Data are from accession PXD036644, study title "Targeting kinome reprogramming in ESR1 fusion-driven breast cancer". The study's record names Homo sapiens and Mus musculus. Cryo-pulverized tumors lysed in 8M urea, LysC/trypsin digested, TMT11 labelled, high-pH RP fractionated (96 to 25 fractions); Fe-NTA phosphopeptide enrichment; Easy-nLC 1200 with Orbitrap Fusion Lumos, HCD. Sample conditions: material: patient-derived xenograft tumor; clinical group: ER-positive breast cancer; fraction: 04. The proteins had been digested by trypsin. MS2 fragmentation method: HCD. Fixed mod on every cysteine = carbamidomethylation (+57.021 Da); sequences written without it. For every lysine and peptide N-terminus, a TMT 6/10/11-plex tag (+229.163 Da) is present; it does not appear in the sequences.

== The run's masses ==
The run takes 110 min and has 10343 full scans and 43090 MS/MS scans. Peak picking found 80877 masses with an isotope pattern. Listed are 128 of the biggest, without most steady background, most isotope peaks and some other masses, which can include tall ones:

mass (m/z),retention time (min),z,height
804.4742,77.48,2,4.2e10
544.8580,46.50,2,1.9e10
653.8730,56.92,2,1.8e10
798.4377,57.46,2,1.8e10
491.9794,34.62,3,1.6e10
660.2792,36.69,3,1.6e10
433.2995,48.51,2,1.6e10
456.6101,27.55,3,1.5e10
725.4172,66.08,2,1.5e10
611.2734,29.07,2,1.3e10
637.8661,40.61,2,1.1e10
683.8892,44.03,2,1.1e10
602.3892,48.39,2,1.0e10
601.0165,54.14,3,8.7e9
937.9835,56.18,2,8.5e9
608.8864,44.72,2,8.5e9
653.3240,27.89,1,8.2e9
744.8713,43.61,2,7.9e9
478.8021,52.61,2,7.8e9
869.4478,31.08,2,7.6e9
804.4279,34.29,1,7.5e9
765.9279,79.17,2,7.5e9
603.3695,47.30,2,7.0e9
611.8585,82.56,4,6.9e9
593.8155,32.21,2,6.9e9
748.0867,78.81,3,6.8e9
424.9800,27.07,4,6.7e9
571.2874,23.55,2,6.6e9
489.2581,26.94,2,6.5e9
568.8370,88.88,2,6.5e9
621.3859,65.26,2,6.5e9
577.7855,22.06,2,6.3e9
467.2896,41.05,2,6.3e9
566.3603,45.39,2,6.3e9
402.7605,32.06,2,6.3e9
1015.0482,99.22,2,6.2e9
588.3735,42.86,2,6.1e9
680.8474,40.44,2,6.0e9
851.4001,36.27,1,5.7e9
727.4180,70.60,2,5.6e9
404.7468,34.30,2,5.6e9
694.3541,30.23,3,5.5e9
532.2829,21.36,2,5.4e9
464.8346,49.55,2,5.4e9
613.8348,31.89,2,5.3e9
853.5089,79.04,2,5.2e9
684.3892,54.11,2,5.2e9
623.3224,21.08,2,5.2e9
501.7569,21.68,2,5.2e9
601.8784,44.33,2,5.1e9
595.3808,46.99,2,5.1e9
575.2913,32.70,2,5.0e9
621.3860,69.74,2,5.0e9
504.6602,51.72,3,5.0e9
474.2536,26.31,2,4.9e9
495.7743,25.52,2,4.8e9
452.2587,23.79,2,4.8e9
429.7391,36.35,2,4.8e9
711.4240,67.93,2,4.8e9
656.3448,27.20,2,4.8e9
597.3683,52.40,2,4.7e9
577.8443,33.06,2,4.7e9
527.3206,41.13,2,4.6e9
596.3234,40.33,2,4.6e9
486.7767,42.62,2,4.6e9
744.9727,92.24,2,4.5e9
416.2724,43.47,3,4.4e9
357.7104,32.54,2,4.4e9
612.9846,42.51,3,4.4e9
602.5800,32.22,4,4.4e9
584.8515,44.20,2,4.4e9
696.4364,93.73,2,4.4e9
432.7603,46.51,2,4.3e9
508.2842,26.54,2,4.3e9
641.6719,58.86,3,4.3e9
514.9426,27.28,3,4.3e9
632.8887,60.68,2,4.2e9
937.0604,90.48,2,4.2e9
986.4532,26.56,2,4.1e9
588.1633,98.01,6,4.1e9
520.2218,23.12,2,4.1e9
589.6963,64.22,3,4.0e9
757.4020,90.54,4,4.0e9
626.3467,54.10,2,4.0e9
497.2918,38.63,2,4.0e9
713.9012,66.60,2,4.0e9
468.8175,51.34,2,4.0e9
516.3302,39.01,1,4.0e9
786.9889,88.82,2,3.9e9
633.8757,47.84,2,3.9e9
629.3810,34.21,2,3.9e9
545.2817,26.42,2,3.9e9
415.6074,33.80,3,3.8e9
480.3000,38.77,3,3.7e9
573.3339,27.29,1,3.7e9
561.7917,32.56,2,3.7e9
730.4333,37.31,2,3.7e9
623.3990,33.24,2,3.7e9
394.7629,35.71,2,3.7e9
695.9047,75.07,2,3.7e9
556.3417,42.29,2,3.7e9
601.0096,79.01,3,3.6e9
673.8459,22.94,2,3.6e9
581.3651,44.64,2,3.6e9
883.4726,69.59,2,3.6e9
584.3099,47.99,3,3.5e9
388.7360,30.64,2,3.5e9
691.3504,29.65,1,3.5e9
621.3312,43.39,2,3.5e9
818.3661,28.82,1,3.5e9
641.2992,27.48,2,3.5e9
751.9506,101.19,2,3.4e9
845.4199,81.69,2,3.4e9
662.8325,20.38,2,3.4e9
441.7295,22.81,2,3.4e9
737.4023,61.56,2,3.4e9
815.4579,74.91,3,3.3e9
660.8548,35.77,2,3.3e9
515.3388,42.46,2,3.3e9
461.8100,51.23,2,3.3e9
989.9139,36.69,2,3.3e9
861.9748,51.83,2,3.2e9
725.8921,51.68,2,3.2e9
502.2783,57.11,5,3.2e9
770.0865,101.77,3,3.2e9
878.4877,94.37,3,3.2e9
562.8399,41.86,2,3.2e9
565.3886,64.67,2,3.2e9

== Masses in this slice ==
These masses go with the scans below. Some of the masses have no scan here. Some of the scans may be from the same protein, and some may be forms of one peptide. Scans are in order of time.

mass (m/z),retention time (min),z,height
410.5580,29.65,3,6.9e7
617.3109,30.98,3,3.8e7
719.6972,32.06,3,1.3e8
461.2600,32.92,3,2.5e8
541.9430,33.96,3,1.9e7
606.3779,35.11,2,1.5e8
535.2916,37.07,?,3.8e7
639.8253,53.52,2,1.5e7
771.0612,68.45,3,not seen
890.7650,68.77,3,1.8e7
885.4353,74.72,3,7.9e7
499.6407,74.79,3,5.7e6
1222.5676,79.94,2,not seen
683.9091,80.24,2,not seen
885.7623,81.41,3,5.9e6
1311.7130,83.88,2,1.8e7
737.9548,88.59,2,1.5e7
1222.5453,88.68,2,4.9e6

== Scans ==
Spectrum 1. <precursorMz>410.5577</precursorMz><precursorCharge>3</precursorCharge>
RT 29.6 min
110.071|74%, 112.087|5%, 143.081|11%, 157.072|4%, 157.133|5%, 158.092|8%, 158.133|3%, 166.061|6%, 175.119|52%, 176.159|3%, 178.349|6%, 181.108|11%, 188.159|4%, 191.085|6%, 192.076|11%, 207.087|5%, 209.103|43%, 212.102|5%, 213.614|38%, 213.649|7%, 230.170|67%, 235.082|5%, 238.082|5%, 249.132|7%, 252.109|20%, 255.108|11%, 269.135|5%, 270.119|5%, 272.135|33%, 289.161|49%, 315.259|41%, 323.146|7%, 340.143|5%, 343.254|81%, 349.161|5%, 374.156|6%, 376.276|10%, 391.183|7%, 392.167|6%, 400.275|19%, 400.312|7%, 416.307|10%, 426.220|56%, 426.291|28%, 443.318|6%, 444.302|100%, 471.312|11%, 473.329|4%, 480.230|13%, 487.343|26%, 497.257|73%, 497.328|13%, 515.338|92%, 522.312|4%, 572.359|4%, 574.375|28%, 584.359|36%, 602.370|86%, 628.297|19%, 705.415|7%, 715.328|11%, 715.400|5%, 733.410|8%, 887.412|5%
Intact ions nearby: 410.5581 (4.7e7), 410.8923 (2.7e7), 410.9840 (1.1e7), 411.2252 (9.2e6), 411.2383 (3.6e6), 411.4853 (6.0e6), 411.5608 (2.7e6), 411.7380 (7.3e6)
Peptide: ITASMAHNR
Reliability: 0.99
Source protein: Band 3 anion transport protein (Slc4a1, P04919, Mus musculus)
Marked peaks: 110.071 (immonium H), 112.087 (immonium R-17), 158.092 (y1-17), 175.119 (y1), 181.108 (internal-AH-28), 209.103 (internal-AH), 213.614 (y3^2), 230.170 (cleaved tag), 249.132 (y4^2), 252.109 (internal-HN), 272.135 (y2-17), 289.161 (y2), 315.259 (a1), 323.146 (internal-AHN), 340.143 (internal-MAH), 343.254 (b1), 349.161 (y6-18^2), 416.307 (a2), 426.220 (y3), 426.291 (b2-18), 444.302 (b2), 480.230 (y4-17), 487.343 (a3), 497.257 (y4), 497.328 (b3-18), 515.338 (b3), 574.375 (a4), 584.359 (b4-18), 602.370 (b4), 628.297 (y5), 705.415 (a5), 715.328 (y6), 715.400 (b5-18), 733.410 (b5), 887.412 (y8)

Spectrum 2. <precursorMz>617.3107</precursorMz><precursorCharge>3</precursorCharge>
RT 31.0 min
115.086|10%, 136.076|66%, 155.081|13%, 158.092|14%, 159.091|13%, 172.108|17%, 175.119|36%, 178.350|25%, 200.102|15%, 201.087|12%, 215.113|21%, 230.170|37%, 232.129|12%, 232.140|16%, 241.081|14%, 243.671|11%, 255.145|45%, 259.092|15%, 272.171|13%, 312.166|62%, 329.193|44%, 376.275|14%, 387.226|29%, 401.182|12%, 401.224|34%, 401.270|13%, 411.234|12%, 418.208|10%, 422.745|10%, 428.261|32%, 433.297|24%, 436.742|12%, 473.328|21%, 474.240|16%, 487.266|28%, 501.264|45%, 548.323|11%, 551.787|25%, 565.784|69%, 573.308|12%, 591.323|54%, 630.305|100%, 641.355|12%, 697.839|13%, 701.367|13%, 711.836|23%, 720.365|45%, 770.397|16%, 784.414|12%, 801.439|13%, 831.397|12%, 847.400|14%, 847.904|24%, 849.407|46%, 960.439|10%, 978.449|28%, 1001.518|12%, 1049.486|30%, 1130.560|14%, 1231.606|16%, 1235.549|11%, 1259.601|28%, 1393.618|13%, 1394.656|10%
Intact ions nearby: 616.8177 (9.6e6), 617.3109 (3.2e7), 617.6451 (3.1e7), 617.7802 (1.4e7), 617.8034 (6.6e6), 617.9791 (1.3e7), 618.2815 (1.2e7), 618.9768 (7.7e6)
Peptide: GR(+14.02)GTGEAEEEYVGPR
Reliability: 0.85
Source protein: Bystin (BYSL, Q13895, Homo sapiens)
Marked peaks: 136.076 (immonium Y), 155.081 (internal-GP), 158.092 (y1-17), 175.119 (y1), 201.087 (internal-EA), 230.170 (cleaved tag), 241.081 (internal-EE-18), 255.145 (y2-17), 259.092 (internal-EE), 272.171 (y2), 312.166 (y3-17), 329.193 (y3), 401.224 (b6^2), 411.234 (y4-17), 428.261 (y4), 436.742 (b7^2), 501.264 (b8^2), 565.784 (b9^2), 591.323 (y5), 630.305 (b10^2), 711.836 (b11^2), 720.365 (y6), 784.414 (b6-17), 801.439 (b6), 831.397 (y7-18), 849.407 (y7), 960.439 (y8-18), 978.449 (y8), 1001.518 (b8), 1049.486 (y9), 1130.560 (b9), 1231.606 (a10), 1235.549 (y11), 1259.601 (b10), 1393.618 (y13)

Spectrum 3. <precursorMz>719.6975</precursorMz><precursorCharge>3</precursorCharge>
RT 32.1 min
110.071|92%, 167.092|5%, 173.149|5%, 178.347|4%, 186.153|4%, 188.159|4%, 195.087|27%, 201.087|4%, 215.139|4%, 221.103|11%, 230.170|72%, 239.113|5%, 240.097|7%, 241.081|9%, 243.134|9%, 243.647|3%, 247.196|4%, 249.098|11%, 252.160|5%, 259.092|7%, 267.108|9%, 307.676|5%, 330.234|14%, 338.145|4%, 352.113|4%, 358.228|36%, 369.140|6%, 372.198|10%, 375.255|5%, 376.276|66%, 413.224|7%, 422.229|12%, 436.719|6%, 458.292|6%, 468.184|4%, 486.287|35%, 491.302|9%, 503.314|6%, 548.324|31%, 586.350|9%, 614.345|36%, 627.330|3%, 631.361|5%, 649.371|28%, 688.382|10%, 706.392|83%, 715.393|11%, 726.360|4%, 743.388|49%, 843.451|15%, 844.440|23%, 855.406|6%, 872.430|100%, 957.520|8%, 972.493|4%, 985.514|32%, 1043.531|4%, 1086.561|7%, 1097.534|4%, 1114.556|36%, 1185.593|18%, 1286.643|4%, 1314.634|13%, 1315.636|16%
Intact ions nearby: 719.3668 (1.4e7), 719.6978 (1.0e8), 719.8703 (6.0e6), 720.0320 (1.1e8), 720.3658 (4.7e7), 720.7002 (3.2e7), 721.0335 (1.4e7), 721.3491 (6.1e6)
Peptide: QQQEELEAEHGTGDK
Reliability: 0.99
Source protein: Bystin (BYSL, Q13895, Homo sapiens)
Marked peaks: 110.071 (immonium H), 167.092 (internal-HG-28), 195.087 (internal-HG), 201.087 (internal-EA), 215.139 (internal-EL-28), 230.170 (cleaved tag), 239.113 (internal-EH-28), 241.081 (internal-EE-18), 243.134 (internal-EL), 249.098 (internal-EH-18), 259.092 (internal-EE), 267.108 (internal-EH), 330.234 (a1), 338.145 (internal-AEH), 358.228 (b1), 376.276 (y1), 413.224 (y6-18^2), 422.229 (y6^2), 458.292 (a2), 486.287 (b2), 491.302 (y2), 548.324 (y3), 586.350 (a3), 614.345 (b3), 631.361 (y4-18), 649.371 (y4), 688.382 (y5-18), 706.392 (y5), 715.393 (a4), 743.388 (b4), 843.451 (y6), 844.440 (a5), 855.406 (b5-17), 872.430 (b5), 957.520 (a6), 972.493 (y7), 985.514 (b6), 1043.531 (y8), 1086.561 (a7), 1097.534 (b7-17), 1114.556 (b7), 1185.593 (b8), 1286.643 (a9), 1314.634 (b9), 1315.636 (b9 iso1)

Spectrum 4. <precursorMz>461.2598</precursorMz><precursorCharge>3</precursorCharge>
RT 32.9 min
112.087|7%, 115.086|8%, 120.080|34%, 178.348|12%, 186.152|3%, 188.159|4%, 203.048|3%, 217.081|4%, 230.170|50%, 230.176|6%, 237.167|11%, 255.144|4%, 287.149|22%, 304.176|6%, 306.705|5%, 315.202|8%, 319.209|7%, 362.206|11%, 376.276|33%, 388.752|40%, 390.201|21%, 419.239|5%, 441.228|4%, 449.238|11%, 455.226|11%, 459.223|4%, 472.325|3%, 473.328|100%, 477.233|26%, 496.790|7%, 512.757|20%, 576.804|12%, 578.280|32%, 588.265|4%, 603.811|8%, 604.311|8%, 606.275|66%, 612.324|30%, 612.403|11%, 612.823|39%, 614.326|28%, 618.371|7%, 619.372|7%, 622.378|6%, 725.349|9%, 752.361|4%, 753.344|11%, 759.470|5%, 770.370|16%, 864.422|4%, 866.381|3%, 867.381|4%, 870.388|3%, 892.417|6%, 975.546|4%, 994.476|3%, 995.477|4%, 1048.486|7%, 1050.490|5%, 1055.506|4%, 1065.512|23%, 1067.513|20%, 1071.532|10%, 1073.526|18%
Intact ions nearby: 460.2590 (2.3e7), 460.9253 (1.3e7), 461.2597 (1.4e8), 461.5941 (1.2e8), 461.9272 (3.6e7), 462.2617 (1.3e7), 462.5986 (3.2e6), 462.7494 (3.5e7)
Peptide: CSEFRPK
Reliability: 0.99
Source protein: High mobility group protein B3 (HMGB3, O15347, Homo sapiens)
Marked peaks: 112.087 (immonium R-17), 120.080 (immonium F), 217.081 (internal-SE), 230.170 (cleaved tag), 237.167 (y2^2), 304.176 (internal-FR), 306.705 (y3-17^2), 362.206 (a1), 376.276 (y1), 388.752 (y4^2), 390.201 (b1), 449.238 (a2), 455.226 (b5^2), 459.223 (b2-18), 473.328 (y2), 477.233 (b2), 496.790 (y6^2), 578.280 (a3), 588.265 (b3-18), 606.275 (b3), 612.403 (y3-17), 725.349 (a4), 753.344 (b4), 759.470 (y4-17), 892.417 (b5-17), 975.546 (y6-17)

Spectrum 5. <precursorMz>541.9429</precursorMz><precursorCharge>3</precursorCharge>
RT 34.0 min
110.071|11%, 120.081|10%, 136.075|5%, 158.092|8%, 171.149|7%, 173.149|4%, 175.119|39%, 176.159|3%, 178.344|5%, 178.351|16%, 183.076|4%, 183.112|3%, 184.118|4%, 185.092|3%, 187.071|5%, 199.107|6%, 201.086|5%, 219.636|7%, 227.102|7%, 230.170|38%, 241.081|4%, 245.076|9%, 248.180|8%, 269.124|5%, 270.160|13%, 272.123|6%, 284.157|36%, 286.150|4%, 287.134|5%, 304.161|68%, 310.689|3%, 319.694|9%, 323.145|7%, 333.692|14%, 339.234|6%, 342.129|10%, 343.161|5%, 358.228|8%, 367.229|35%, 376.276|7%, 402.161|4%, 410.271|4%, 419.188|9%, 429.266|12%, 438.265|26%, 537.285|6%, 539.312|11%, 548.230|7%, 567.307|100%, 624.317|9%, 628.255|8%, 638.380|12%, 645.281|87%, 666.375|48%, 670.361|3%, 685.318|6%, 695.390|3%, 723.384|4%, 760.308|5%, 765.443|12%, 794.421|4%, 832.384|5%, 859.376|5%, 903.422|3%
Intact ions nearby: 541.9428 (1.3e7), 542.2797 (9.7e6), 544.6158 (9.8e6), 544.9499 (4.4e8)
Peptide: HAEVVVDPEDER
Reliability: 0.99
Source protein: Bystin (BYSL, Q13895, Homo sapiens)
Marked peaks: 110.071 (immonium H), 158.092 (y1-17), 175.119 (y1), 183.076 (internal-AE-18), 184.118 (b1^2), 199.107 (internal-PE-28), 201.086 (internal-AE), 219.636 (b2^2), 227.102 (internal-PE), 230.170 (cleaved tag), 245.076 (internal-ED), 284.157 (b3^2), 286.150 (y2-18), 287.134 (y2-17), 304.161 (y2), 323.145 (y5^2), 333.692 (b4^2), 339.234 (a1), 342.129 (internal-DPE), 367.229 (b1), 402.161 (y3-17), 410.271 (a2), 419.188 (y3), 438.265 (b2), 539.312 (a3), 548.230 (y4), 567.307 (b3), 628.255 (y5-17), 638.380 (a4), 645.281 (y5), 666.375 (b4), 760.308 (y6), 765.443 (b5), 859.376 (y7)

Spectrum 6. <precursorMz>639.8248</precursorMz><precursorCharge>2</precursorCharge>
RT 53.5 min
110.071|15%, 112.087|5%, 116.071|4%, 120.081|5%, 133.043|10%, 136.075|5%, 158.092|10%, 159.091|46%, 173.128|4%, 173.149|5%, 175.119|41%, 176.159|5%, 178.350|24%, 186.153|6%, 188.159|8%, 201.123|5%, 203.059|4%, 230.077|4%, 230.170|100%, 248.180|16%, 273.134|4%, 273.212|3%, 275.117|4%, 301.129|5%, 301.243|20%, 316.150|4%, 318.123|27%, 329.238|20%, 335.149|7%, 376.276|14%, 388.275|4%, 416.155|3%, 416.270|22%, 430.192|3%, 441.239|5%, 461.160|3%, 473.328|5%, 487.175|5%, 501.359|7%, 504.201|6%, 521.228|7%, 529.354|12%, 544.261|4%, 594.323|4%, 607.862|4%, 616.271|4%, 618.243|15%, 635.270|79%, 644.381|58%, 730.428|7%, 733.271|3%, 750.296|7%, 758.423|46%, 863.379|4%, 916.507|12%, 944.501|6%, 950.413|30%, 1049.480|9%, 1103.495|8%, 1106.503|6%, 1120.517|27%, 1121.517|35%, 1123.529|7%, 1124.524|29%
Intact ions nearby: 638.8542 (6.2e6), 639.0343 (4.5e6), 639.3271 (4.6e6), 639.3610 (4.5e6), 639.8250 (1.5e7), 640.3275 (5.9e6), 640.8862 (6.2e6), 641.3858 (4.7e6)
Peptide: VSIDNWCR
Reliability: 0.99
Source protein: Amyloid beta precursor like protein 2 (APLP2, Q06481, Homo sapiens)
Marked peaks: 112.087 (immonium R-17), 133.043 (immonium C(cam)), 158.092 (y1-17), 159.091 (immonium W), 173.128 (internal-SI-28), 175.119 (y1), 201.123 (internal-SI), 230.077 (internal-DN), 230.170 (cleaved tag), 273.134 (internal-NW-28), 301.129 (internal-NW), 301.243 (a1), 316.150 (internal-SID), 318.123 (y2-17), 329.238 (b1), 335.149 (y2), 388.275 (a2), 416.155 (internal-DNW), 416.270 (b2), 430.192 (internal-SIDN), 461.160 (internal-NWC), 501.359 (a3), 504.201 (y3-17), 521.228 (y3), 529.354 (b3), 618.243 (y4-17), 635.270 (y4), 644.381 (b4), 730.428 (a5), 733.271 (y5-17), 750.296 (y5), 758.423 (b5), 863.379 (y6), 916.507 (a6), 944.501 (b6), 950.413 (y7)

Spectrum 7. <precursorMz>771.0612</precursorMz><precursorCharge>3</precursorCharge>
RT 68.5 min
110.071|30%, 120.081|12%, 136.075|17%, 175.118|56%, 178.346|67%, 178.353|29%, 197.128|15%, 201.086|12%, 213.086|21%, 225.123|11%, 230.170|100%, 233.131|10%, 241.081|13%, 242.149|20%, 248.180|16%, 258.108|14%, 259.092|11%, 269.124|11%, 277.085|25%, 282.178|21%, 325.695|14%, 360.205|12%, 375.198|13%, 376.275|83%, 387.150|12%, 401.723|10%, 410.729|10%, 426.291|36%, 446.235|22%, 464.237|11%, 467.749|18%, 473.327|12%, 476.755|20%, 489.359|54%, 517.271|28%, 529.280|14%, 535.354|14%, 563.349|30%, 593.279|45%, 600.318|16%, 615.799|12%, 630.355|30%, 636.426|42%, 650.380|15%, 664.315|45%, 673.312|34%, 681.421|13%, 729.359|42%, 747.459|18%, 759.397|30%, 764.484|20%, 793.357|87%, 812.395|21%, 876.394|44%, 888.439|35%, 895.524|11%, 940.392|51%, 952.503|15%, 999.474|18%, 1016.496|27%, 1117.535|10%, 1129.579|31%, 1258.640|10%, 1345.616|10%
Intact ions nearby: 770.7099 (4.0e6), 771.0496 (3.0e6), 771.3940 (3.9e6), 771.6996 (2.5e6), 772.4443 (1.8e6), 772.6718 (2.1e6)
Peptide: PVHSSTNYDDAMQFLK
Reliability: 0.99
Source protein: Zinc finger protein 148 (ZNF148, Q9UQR1, Homo sapiens)
Marked peaks: 110.071 (immonium H), 120.081 (immonium F), 136.075 (immonium Y), 230.170 (cleaved tag), 282.178 (b3^2), 325.695 (b4^2), 360.205 (b5-18^2), 376.275 (y1), 410.729 (b6-18^2), 426.291 (b2), 467.749 (b7-18^2), 476.755 (b7^2), 489.359 (y2), 535.354 (a3), 563.349 (b3), 615.799 (b9^2), 636.426 (y3), 650.380 (b4), 664.315 (b10-18^2), 673.312 (b10^2), 747.459 (y4-17), 764.484 (y4), 895.524 (y5), 952.503 (b7), 1345.616 (b10)

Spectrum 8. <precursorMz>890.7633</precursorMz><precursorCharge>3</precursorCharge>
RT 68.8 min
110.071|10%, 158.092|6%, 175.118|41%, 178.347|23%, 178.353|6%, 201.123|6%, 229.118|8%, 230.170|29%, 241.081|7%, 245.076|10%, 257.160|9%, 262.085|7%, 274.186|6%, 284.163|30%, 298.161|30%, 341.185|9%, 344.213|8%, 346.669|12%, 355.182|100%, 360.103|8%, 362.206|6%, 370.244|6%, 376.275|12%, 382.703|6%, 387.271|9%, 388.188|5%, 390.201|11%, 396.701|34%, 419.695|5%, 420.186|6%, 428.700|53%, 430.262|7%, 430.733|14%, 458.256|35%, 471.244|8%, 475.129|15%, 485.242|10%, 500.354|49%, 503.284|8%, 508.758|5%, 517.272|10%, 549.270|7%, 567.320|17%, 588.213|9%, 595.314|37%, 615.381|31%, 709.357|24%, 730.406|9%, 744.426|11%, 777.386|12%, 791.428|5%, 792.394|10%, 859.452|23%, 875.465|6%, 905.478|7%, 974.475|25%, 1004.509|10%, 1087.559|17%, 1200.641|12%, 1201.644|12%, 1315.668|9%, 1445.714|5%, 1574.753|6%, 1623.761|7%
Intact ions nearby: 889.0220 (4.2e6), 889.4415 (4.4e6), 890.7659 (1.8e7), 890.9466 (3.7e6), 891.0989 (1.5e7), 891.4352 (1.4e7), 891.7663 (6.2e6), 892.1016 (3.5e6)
Peptide: NNHNM(+15.99)LQEEDLIDEDDILVR
Reliability: 0.99
Source protein: Complement C4-B (C4b, P01029, Mus musculus)
Marked peaks: 110.071 (immonium H), 158.092 (y1-17), 175.118 (y1), 201.123 (internal-DL-28), 229.118 (internal-DL), 230.170 (cleaved tag), 245.076 (internal-ED), 257.160 (y2-17), 262.085 (internal-NM(+15.99)), 274.186 (y2), 298.161 (b3^2), 344.213 (b1), 346.669 (b4-17^2), 355.182 (b4^2), 360.103 (internal-DED), 370.244 (y3-17), 387.271 (y3), 419.695 (b5-18^2), 420.186 (b5-17^2), 428.700 (b5^2), 430.262 (a2), 458.256 (b2), 471.244 (internal-EDLI), 475.129 (internal-DEDD), 485.242 (b6^2), 500.354 (y4), 549.270 (b7^2), 567.320 (a3), 595.314 (b3), 615.381 (y5), 709.357 (b4), 730.406 (y6), 792.394 (b5-64), 859.452 (y7), 905.478 (b6-64), 974.475 (y8), 1087.559 (y9), 1200.641 (y10), 1201.644 (y10 iso1), 1315.668 (y11)

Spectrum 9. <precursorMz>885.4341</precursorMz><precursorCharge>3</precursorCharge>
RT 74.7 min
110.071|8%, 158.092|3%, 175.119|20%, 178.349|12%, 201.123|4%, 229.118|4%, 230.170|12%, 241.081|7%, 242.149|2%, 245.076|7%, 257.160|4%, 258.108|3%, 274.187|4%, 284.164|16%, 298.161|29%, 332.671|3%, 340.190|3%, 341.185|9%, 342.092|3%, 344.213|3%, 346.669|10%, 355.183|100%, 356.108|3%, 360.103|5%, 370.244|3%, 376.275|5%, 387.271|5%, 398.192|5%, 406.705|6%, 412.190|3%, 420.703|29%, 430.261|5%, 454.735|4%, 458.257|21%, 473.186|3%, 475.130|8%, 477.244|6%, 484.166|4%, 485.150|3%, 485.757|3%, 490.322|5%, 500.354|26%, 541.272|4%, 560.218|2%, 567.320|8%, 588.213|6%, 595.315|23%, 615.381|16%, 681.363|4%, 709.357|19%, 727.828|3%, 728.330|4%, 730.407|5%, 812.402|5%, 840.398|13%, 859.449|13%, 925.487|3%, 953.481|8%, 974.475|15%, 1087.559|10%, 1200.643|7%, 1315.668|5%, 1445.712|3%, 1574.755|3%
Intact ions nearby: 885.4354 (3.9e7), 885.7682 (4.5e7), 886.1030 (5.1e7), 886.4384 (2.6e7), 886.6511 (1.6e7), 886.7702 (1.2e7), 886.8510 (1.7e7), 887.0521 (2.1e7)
Against scan 8, the neutral mass is about 15.99 Da lighter. Recurring here: that scan's y4, y5, y6, y7, y8, y9, y10 and y11. Moved by the same mass, divided by the ion's charge: scan 8's b5^2 to 420.703, b6^2 to 477.244, b7^2 to 541.272.
Peptide: NNHNMLQEEDLIDEDDILVR
Reliability: 0.99
Source protein: Complement C4-B (C4b, P01029, Mus musculus)
Marked peaks: 110.071 (immonium H), 158.092 (y1-17), 175.119 (y1), 201.123 (internal-DL-28), 229.118 (internal-DL), 230.170 (cleaved tag), 242.149 (internal-LQ), 245.076 (internal-ED), 257.160 (y2-17), 258.108 (internal-QE), 274.187 (y2), 298.161 (b3^2), 342.092 (internal-DED-18), 344.213 (b1), 346.669 (b4-17^2), 355.183 (b4^2), 360.103 (internal-DED), 370.244 (y3-17), 387.271 (y3), 412.190 (b5-17^2), 420.703 (b5^2), 430.261 (a2), 458.257 (b2), 473.186 (internal-IDED), 475.130 (internal-DEDD), 477.244 (b6^2), 500.354 (y4), 541.272 (b7^2), 567.320 (a3), 595.315 (b3), 615.381 (y5), 681.363 (a4), 709.357 (b4), 727.828 (b10^2), 728.330 (b10^2 iso1), 730.407 (y6), 812.402 (a5), 840.398 (b5), 859.449 (y7), 925.487 (a6), 953.481 (b6), 974.475 (y8), 1087.559 (y9), 1200.643 (y10), 1315.668 (y11)

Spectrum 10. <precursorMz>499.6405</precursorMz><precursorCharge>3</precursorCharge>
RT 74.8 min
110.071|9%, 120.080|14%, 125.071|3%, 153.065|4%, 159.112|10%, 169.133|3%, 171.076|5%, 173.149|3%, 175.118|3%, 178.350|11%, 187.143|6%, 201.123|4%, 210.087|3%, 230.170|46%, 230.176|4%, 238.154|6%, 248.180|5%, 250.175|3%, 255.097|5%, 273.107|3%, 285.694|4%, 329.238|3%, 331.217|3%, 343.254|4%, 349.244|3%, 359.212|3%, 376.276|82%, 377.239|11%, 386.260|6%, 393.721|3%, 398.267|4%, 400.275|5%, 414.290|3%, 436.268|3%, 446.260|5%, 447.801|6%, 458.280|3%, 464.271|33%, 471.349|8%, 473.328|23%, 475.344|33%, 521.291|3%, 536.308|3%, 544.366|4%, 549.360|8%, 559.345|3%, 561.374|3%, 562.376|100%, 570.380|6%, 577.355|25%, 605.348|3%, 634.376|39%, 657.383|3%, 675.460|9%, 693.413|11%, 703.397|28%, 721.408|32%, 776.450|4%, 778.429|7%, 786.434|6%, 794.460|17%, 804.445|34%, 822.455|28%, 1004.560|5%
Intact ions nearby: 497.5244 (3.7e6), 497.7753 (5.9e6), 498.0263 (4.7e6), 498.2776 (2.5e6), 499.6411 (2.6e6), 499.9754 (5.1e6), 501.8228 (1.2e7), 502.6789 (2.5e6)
Peptide: FSLGSTISVK
Reliability: 0.99
Source protein: Complement C4-B (C4b, P01029, Mus musculus) (or a close relative)
Marked peaks: 120.080 (immonium F), 201.123 (internal-SL), 230.170 (cleaved tag), 349.244 (a1), 376.276 (y1), 377.239 (b1), 446.260 (b2-18), 464.271 (b2), 475.344 (y2), 544.366 (y3-18), 549.360 (a3), 559.345 (b3-18), 562.376 (y3), 577.355 (b3), 634.376 (b4), 675.460 (y4), 693.413 (a5), 703.397 (b5-18), 721.408 (b5), 794.460 (a6), 804.445 (b6-18), 822.455 (b6), 1004.560 (b8-18)

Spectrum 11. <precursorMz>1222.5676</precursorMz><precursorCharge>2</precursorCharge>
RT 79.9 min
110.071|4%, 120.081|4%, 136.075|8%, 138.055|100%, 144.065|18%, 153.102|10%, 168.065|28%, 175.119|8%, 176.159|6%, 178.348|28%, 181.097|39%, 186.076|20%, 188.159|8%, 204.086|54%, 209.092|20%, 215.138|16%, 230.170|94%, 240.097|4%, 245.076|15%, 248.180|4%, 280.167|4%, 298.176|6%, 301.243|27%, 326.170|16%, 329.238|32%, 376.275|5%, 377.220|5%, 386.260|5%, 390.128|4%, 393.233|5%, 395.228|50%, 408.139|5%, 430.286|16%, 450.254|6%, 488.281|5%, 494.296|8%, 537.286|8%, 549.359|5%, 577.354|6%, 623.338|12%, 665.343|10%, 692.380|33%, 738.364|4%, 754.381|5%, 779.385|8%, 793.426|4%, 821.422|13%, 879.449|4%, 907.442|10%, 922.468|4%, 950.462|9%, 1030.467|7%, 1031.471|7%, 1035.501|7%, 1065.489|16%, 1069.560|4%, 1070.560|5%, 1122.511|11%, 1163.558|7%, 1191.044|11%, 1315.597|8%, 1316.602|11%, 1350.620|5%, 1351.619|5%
Peptide: VTFDEEN(+0.98)GLDEYDEVPM(+15.99)PV
Reliability: 0.50
Source protein: Band 3 anion transport protein (Slc4a1, P04919, Mus musculus), if the peptide is right
Marked peaks: 120.081 (immonium F), 136.075 (immonium Y), 215.138 (y2), 230.170 (cleaved tag), 298.176 (y3-64), 301.243 (a1), 326.170 (internal-EVP), 329.238 (b1), 390.128 (internal-DEY-18), 395.228 (y4-64), 408.139 (internal-DEY), 430.286 (b2), 494.296 (y5-64), 549.359 (a3), 577.354 (b3), 623.338 (y6-64), 692.380 (b4), 738.364 (y7-64), 793.426 (a5), 821.422 (b5), 922.468 (a6), 950.462 (b6), 1030.467 (y9-64), 1031.471 (y9-64 iso1), 1065.489 (b7), 1122.511 (b8), 1315.597 (y12-64), 1316.602 (y12-64 iso1), 1350.620 (b10), 1351.619 (b10 iso1)

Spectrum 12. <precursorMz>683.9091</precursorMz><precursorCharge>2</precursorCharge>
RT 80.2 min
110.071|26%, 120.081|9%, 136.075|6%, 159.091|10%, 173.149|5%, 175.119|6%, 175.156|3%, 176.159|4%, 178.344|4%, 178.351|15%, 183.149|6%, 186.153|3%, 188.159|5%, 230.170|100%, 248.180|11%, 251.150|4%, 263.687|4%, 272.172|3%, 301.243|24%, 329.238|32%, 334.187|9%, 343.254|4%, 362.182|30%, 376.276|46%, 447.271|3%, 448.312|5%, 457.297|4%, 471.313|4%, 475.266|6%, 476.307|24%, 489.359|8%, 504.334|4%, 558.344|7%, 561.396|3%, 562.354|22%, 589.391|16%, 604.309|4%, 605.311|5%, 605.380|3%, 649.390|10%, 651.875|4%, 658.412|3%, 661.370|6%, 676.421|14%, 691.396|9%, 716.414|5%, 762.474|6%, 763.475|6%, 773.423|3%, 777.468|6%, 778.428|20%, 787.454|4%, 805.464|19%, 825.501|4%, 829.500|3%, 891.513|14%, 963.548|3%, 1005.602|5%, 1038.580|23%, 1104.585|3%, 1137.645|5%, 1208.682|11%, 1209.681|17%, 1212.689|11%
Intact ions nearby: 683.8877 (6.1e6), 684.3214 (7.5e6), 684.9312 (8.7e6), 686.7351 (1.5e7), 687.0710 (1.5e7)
Peptide: VFLSEWK
Reliability: 0.99
Source protein: Protein O-mannose kinase (POMK, Q9H5K3, Homo sapiens)
Marked peaks: 120.081 (immonium F), 159.091 (immonium W), 230.170 (cleaved tag), 301.243 (a1), 329.238 (b1), 376.276 (y1), 448.312 (a2), 476.307 (b2), 561.396 (a3), 562.354 (y2), 589.391 (b3), 658.412 (b4-18), 676.421 (b4), 691.396 (y3), 777.468 (a5), 778.428 (y4), 787.454 (b5-18), 805.464 (b5), 891.513 (y5), 1038.580 (y6)

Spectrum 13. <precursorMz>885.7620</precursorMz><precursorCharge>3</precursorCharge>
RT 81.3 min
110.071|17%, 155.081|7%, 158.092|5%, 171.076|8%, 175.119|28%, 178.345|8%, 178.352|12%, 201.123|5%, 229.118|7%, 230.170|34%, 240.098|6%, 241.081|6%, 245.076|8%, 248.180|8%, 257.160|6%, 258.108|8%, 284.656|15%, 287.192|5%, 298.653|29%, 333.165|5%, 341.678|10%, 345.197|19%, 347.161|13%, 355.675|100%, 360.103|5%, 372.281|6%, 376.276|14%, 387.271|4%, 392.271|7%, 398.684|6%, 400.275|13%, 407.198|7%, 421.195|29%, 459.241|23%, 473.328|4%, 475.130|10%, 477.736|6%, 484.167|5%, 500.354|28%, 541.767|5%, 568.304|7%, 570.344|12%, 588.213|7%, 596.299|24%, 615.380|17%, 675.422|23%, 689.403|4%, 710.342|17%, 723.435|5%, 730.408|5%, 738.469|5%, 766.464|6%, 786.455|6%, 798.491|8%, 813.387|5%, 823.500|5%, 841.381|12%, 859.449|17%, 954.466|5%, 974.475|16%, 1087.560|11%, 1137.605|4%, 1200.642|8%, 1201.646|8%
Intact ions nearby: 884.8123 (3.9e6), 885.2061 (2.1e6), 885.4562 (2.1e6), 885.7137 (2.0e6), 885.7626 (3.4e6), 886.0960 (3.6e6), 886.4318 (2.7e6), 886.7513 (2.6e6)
Against scan 9, the neutral mass is about 0.98 Da heavier. Recurring here: that scan's y3, y4, y5, y6, y7, y8, y9 and y10. Shifted by that mass, divided by the ion's charge: that scan's b1 to 345.197, b2 to 459.241, b3 to 596.299, b3^2 to 298.653, b4 to 710.342.
Peptide: N(+0.98)NHNMLQEEDLIDEDDILVR
Reliability: 0.98
Source protein: Complement C4-B (C4b, P01029, Mus musculus)
Marked peaks: 110.071 (immonium H), 158.092 (y1-17), 175.119 (y1), 201.123 (internal-DL-28), 229.118 (internal-DL), 230.170 (cleaved tag), 240.098 (internal-QE-18), 245.076 (internal-ED), 257.160 (y2-17), 258.108 (internal-QE), 298.653 (b3^2), 345.197 (b1), 347.161 (b4-17^2), 355.675 (b4^2), 360.103 (internal-DED), 387.271 (y3), 421.195 (b5^2), 459.241 (b2), 475.130 (internal-DEDD), 477.736 (b6^2), 500.354 (y4), 541.767 (b7^2), 568.304 (a3), 596.299 (b3), 615.380 (y5), 710.342 (b4), 730.408 (y6), 813.387 (a5), 841.381 (b5), 859.449 (y7), 954.466 (b6), 974.475 (y8), 1087.560 (y9), 1200.642 (y10), 1201.646 (y10 iso1)

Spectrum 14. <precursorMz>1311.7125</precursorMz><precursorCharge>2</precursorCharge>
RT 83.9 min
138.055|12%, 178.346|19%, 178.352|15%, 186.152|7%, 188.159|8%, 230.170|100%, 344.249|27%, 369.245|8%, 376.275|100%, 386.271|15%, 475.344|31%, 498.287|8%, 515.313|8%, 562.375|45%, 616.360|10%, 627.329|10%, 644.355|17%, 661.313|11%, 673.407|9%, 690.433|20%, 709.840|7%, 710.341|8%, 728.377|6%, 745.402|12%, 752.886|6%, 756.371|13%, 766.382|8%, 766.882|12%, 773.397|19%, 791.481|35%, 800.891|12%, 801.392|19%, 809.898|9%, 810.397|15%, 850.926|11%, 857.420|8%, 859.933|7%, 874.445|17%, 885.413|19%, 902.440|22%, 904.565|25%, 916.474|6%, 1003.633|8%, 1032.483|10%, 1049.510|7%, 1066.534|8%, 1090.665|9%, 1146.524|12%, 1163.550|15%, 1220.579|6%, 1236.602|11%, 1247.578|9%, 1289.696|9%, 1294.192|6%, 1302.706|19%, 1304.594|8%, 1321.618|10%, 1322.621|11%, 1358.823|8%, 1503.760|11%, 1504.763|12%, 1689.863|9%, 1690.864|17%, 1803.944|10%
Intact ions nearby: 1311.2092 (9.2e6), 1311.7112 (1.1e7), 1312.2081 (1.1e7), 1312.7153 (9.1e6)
Peptide: REEEEFNTGPLSVLTQSVK selected as M+1
Reliability: 0.99
Source protein: Small nuclear ribonucleoprotein Sm D2 (SNRPD2, P62316, Homo sapiens)
Marked peaks: 230.170 (cleaved tag), 376.275 (y1), 386.271 (b1), 475.344 (y2), 498.287 (b2-17), 515.313 (b2), 562.375 (y3), 616.360 (a3), 627.329 (b3-17), 644.355 (b3), 661.313 (b9^2), 673.407 (y4-17), 690.433 (y4), 709.840 (b10^2), 710.341 (b10^2 iso1), 745.402 (a4), 756.371 (b4-17), 766.382 (b11^2), 766.882 (b11^2 iso1), 773.397 (b4), 791.481 (y5), 800.891 (b12-18^2), 801.392 (b12-18^2 iso1), 809.898 (b12^2), 810.397 (b12^2 iso1), 850.926 (b13-17^2), 874.445 (a5), 885.413 (b5-17), 902.440 (b5), 904.565 (y6), 1003.633 (y7), 1032.483 (b6-17), 1049.510 (b6), 1090.665 (y8), 1146.524 (b7-17), 1163.550 (b7), 1247.578 (b8-17), 1302.706 (precursor-17^2), 1304.594 (b9-17), 1321.618 (b9), 1322.621 (b9 iso1)

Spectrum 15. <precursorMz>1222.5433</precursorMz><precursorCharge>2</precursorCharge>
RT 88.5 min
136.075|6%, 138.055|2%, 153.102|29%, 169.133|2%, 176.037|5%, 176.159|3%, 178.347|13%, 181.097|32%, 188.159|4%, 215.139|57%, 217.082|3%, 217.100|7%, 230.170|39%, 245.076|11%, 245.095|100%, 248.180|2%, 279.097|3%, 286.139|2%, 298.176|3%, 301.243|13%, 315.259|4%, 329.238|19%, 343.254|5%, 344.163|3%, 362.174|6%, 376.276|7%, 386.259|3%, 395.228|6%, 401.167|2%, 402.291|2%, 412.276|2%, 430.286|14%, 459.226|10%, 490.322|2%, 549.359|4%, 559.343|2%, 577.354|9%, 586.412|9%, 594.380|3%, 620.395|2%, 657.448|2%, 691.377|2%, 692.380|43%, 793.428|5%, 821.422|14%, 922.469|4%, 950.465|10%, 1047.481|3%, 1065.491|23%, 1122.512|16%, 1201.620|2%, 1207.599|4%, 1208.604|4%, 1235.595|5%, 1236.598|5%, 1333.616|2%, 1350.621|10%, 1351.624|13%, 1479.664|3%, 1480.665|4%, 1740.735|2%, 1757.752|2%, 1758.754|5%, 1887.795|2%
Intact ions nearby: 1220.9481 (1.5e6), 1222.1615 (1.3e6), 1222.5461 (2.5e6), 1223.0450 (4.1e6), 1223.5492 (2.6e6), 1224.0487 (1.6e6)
Peptide: VTFDEEN(+0.98)GLDEYDEVPM(+15.99)PV
Reliability: 0.98
Source protein: Band 3 anion transport protein (Slc4a1, P04919, Mus musculus)
Marked peaks: 136.075 (immonium Y), 215.139 (y2), 217.082 (internal-DE-28), 217.100 (internal-PM(+15.99)-28), 230.170 (cleaved tag), 245.076 (internal-DE), 245.095 (internal-PM(+15.99)), 279.097 (internal-YD), 286.139 (internal-N(+0.98)GL), 298.176 (y3-64), 301.243 (a1), 329.238 (b1), 344.163 (y3-18), 362.174 (y3), 395.228 (y4-64), 401.167 (internal-N(+0.98)GLD), 402.291 (a2), 412.276 (b2-18), 430.286 (b2), 459.226 (y4), 549.359 (a3), 559.343 (b3-18), 577.354 (b3), 692.380 (b4), 793.428 (a5), 821.422 (b5), 922.469 (a6), 950.465 (b6), 1047.481 (b7-18), 1065.491 (b7), 1122.512 (b8), 1207.599 (a9), 1208.604 (a9 iso1), 1235.595 (b9), 1236.598 (b9 iso1), 1350.621 (b10), 1351.624 (b10 iso1), 1479.664 (b11), 1480.665 (b11 iso1), 1740.735 (b13-17), 1757.752 (b13)

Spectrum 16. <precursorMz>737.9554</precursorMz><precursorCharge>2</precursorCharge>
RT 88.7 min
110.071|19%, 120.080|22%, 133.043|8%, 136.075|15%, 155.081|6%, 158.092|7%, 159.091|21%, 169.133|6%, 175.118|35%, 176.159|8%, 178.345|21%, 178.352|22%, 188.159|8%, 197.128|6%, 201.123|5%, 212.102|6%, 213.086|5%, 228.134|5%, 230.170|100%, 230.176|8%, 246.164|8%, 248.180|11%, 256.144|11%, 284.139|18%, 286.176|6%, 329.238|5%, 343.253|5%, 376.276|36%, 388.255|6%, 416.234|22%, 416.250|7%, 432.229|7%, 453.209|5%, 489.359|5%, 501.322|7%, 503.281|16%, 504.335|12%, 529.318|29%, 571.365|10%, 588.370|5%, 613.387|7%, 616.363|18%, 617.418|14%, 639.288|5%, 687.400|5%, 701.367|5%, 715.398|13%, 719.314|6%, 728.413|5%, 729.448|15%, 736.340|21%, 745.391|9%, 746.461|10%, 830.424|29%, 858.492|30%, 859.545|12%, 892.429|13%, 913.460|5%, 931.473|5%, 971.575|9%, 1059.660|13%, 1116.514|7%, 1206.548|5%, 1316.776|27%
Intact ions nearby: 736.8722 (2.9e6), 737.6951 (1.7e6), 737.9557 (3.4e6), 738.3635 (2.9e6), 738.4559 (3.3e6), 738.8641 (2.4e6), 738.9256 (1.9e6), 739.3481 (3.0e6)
Peptide: WSLLELQK
Reliability: 0.99
Source protein: Band 3 anion transport protein (Slc4a1, P04919, Mus musculus)
Marked peaks: 159.091 (immonium W), 230.170 (cleaved tag), 376.276 (y1), 388.255 (a1), 416.250 (b1), 503.281 (b2), 504.335 (y2), 588.370 (a3), 616.363 (b3), 617.418 (y3), 729.448 (b4), 746.461 (y4), 858.492 (b5), 859.545 (y5), 971.575 (b6), 1059.660 (y7)

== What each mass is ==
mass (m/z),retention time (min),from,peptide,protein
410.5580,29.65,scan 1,ITASMAHNR,Slc4a1
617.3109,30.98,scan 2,GR(+14.02)GTGEAEEEYVGPR,BYSL
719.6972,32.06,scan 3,QQQEELEAEHGTGDK,BYSL
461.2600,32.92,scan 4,CSEFRPK,HMGB3
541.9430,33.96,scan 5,HAEVVVDPEDER,BYSL
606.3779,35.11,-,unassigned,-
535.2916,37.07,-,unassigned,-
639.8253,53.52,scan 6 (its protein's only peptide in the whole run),VSIDNWCR,APLP2 (rests on one peptide)
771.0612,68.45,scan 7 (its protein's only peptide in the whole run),PVHSSTNYDDAMQFLK,ZNF148 (rests on one peptide)
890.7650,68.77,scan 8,NNHNM(+15.99)LQEEDLIDEDDILVR,C4b
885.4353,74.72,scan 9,NNHNMLQEEDLIDEDDILVR,C4b
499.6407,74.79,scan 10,FSLGSTISVK,C4b (or a close relative)
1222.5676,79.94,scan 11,VTFDEEN(+0.98)GLDEYDEVPM(+15.99)PV (uncertain),"Slc4a1, if the peptide is right"
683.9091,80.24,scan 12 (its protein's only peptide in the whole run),VFLSEWK,POMK (rests on one peptide)
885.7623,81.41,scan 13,N(+0.98)NHNMLQEEDLIDEDDILVR,C4b
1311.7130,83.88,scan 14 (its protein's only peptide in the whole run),REEEEFNTGPLSVLTQSVK selected as M+1,SNRPD2 (rests on one peptide)
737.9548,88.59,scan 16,WSLLELQK,Slc4a1
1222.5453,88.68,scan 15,VTFDEEN(+0.98)GLDEYDEVPM(+15.99)PV,Slc4a1

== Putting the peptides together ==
- Scans 1, 15 and 16: 3 peptides of Band 3 anion transport protein (Slc4a1, P04919, Mus musculus). These scans cover residues 119-126, 309-317 and 911-929 of its 929 residues. Scan 11 may belong here too.
- Scans 2, 3 and 5: 3 peptides of Bystin (BYSL, Q13895, Homo sapiens). These scans cover residues 39-53, 64-78 and 120-131 of its 437 residues.
- Scans 8, 9, 10 and 13: 2 peptides of Complement C4-B (C4b, P01029, Mus musculus). These scans cover residues 754-773 and 1356-1365 of its 1738 residues. 1 of the peptides could also come from a close relative.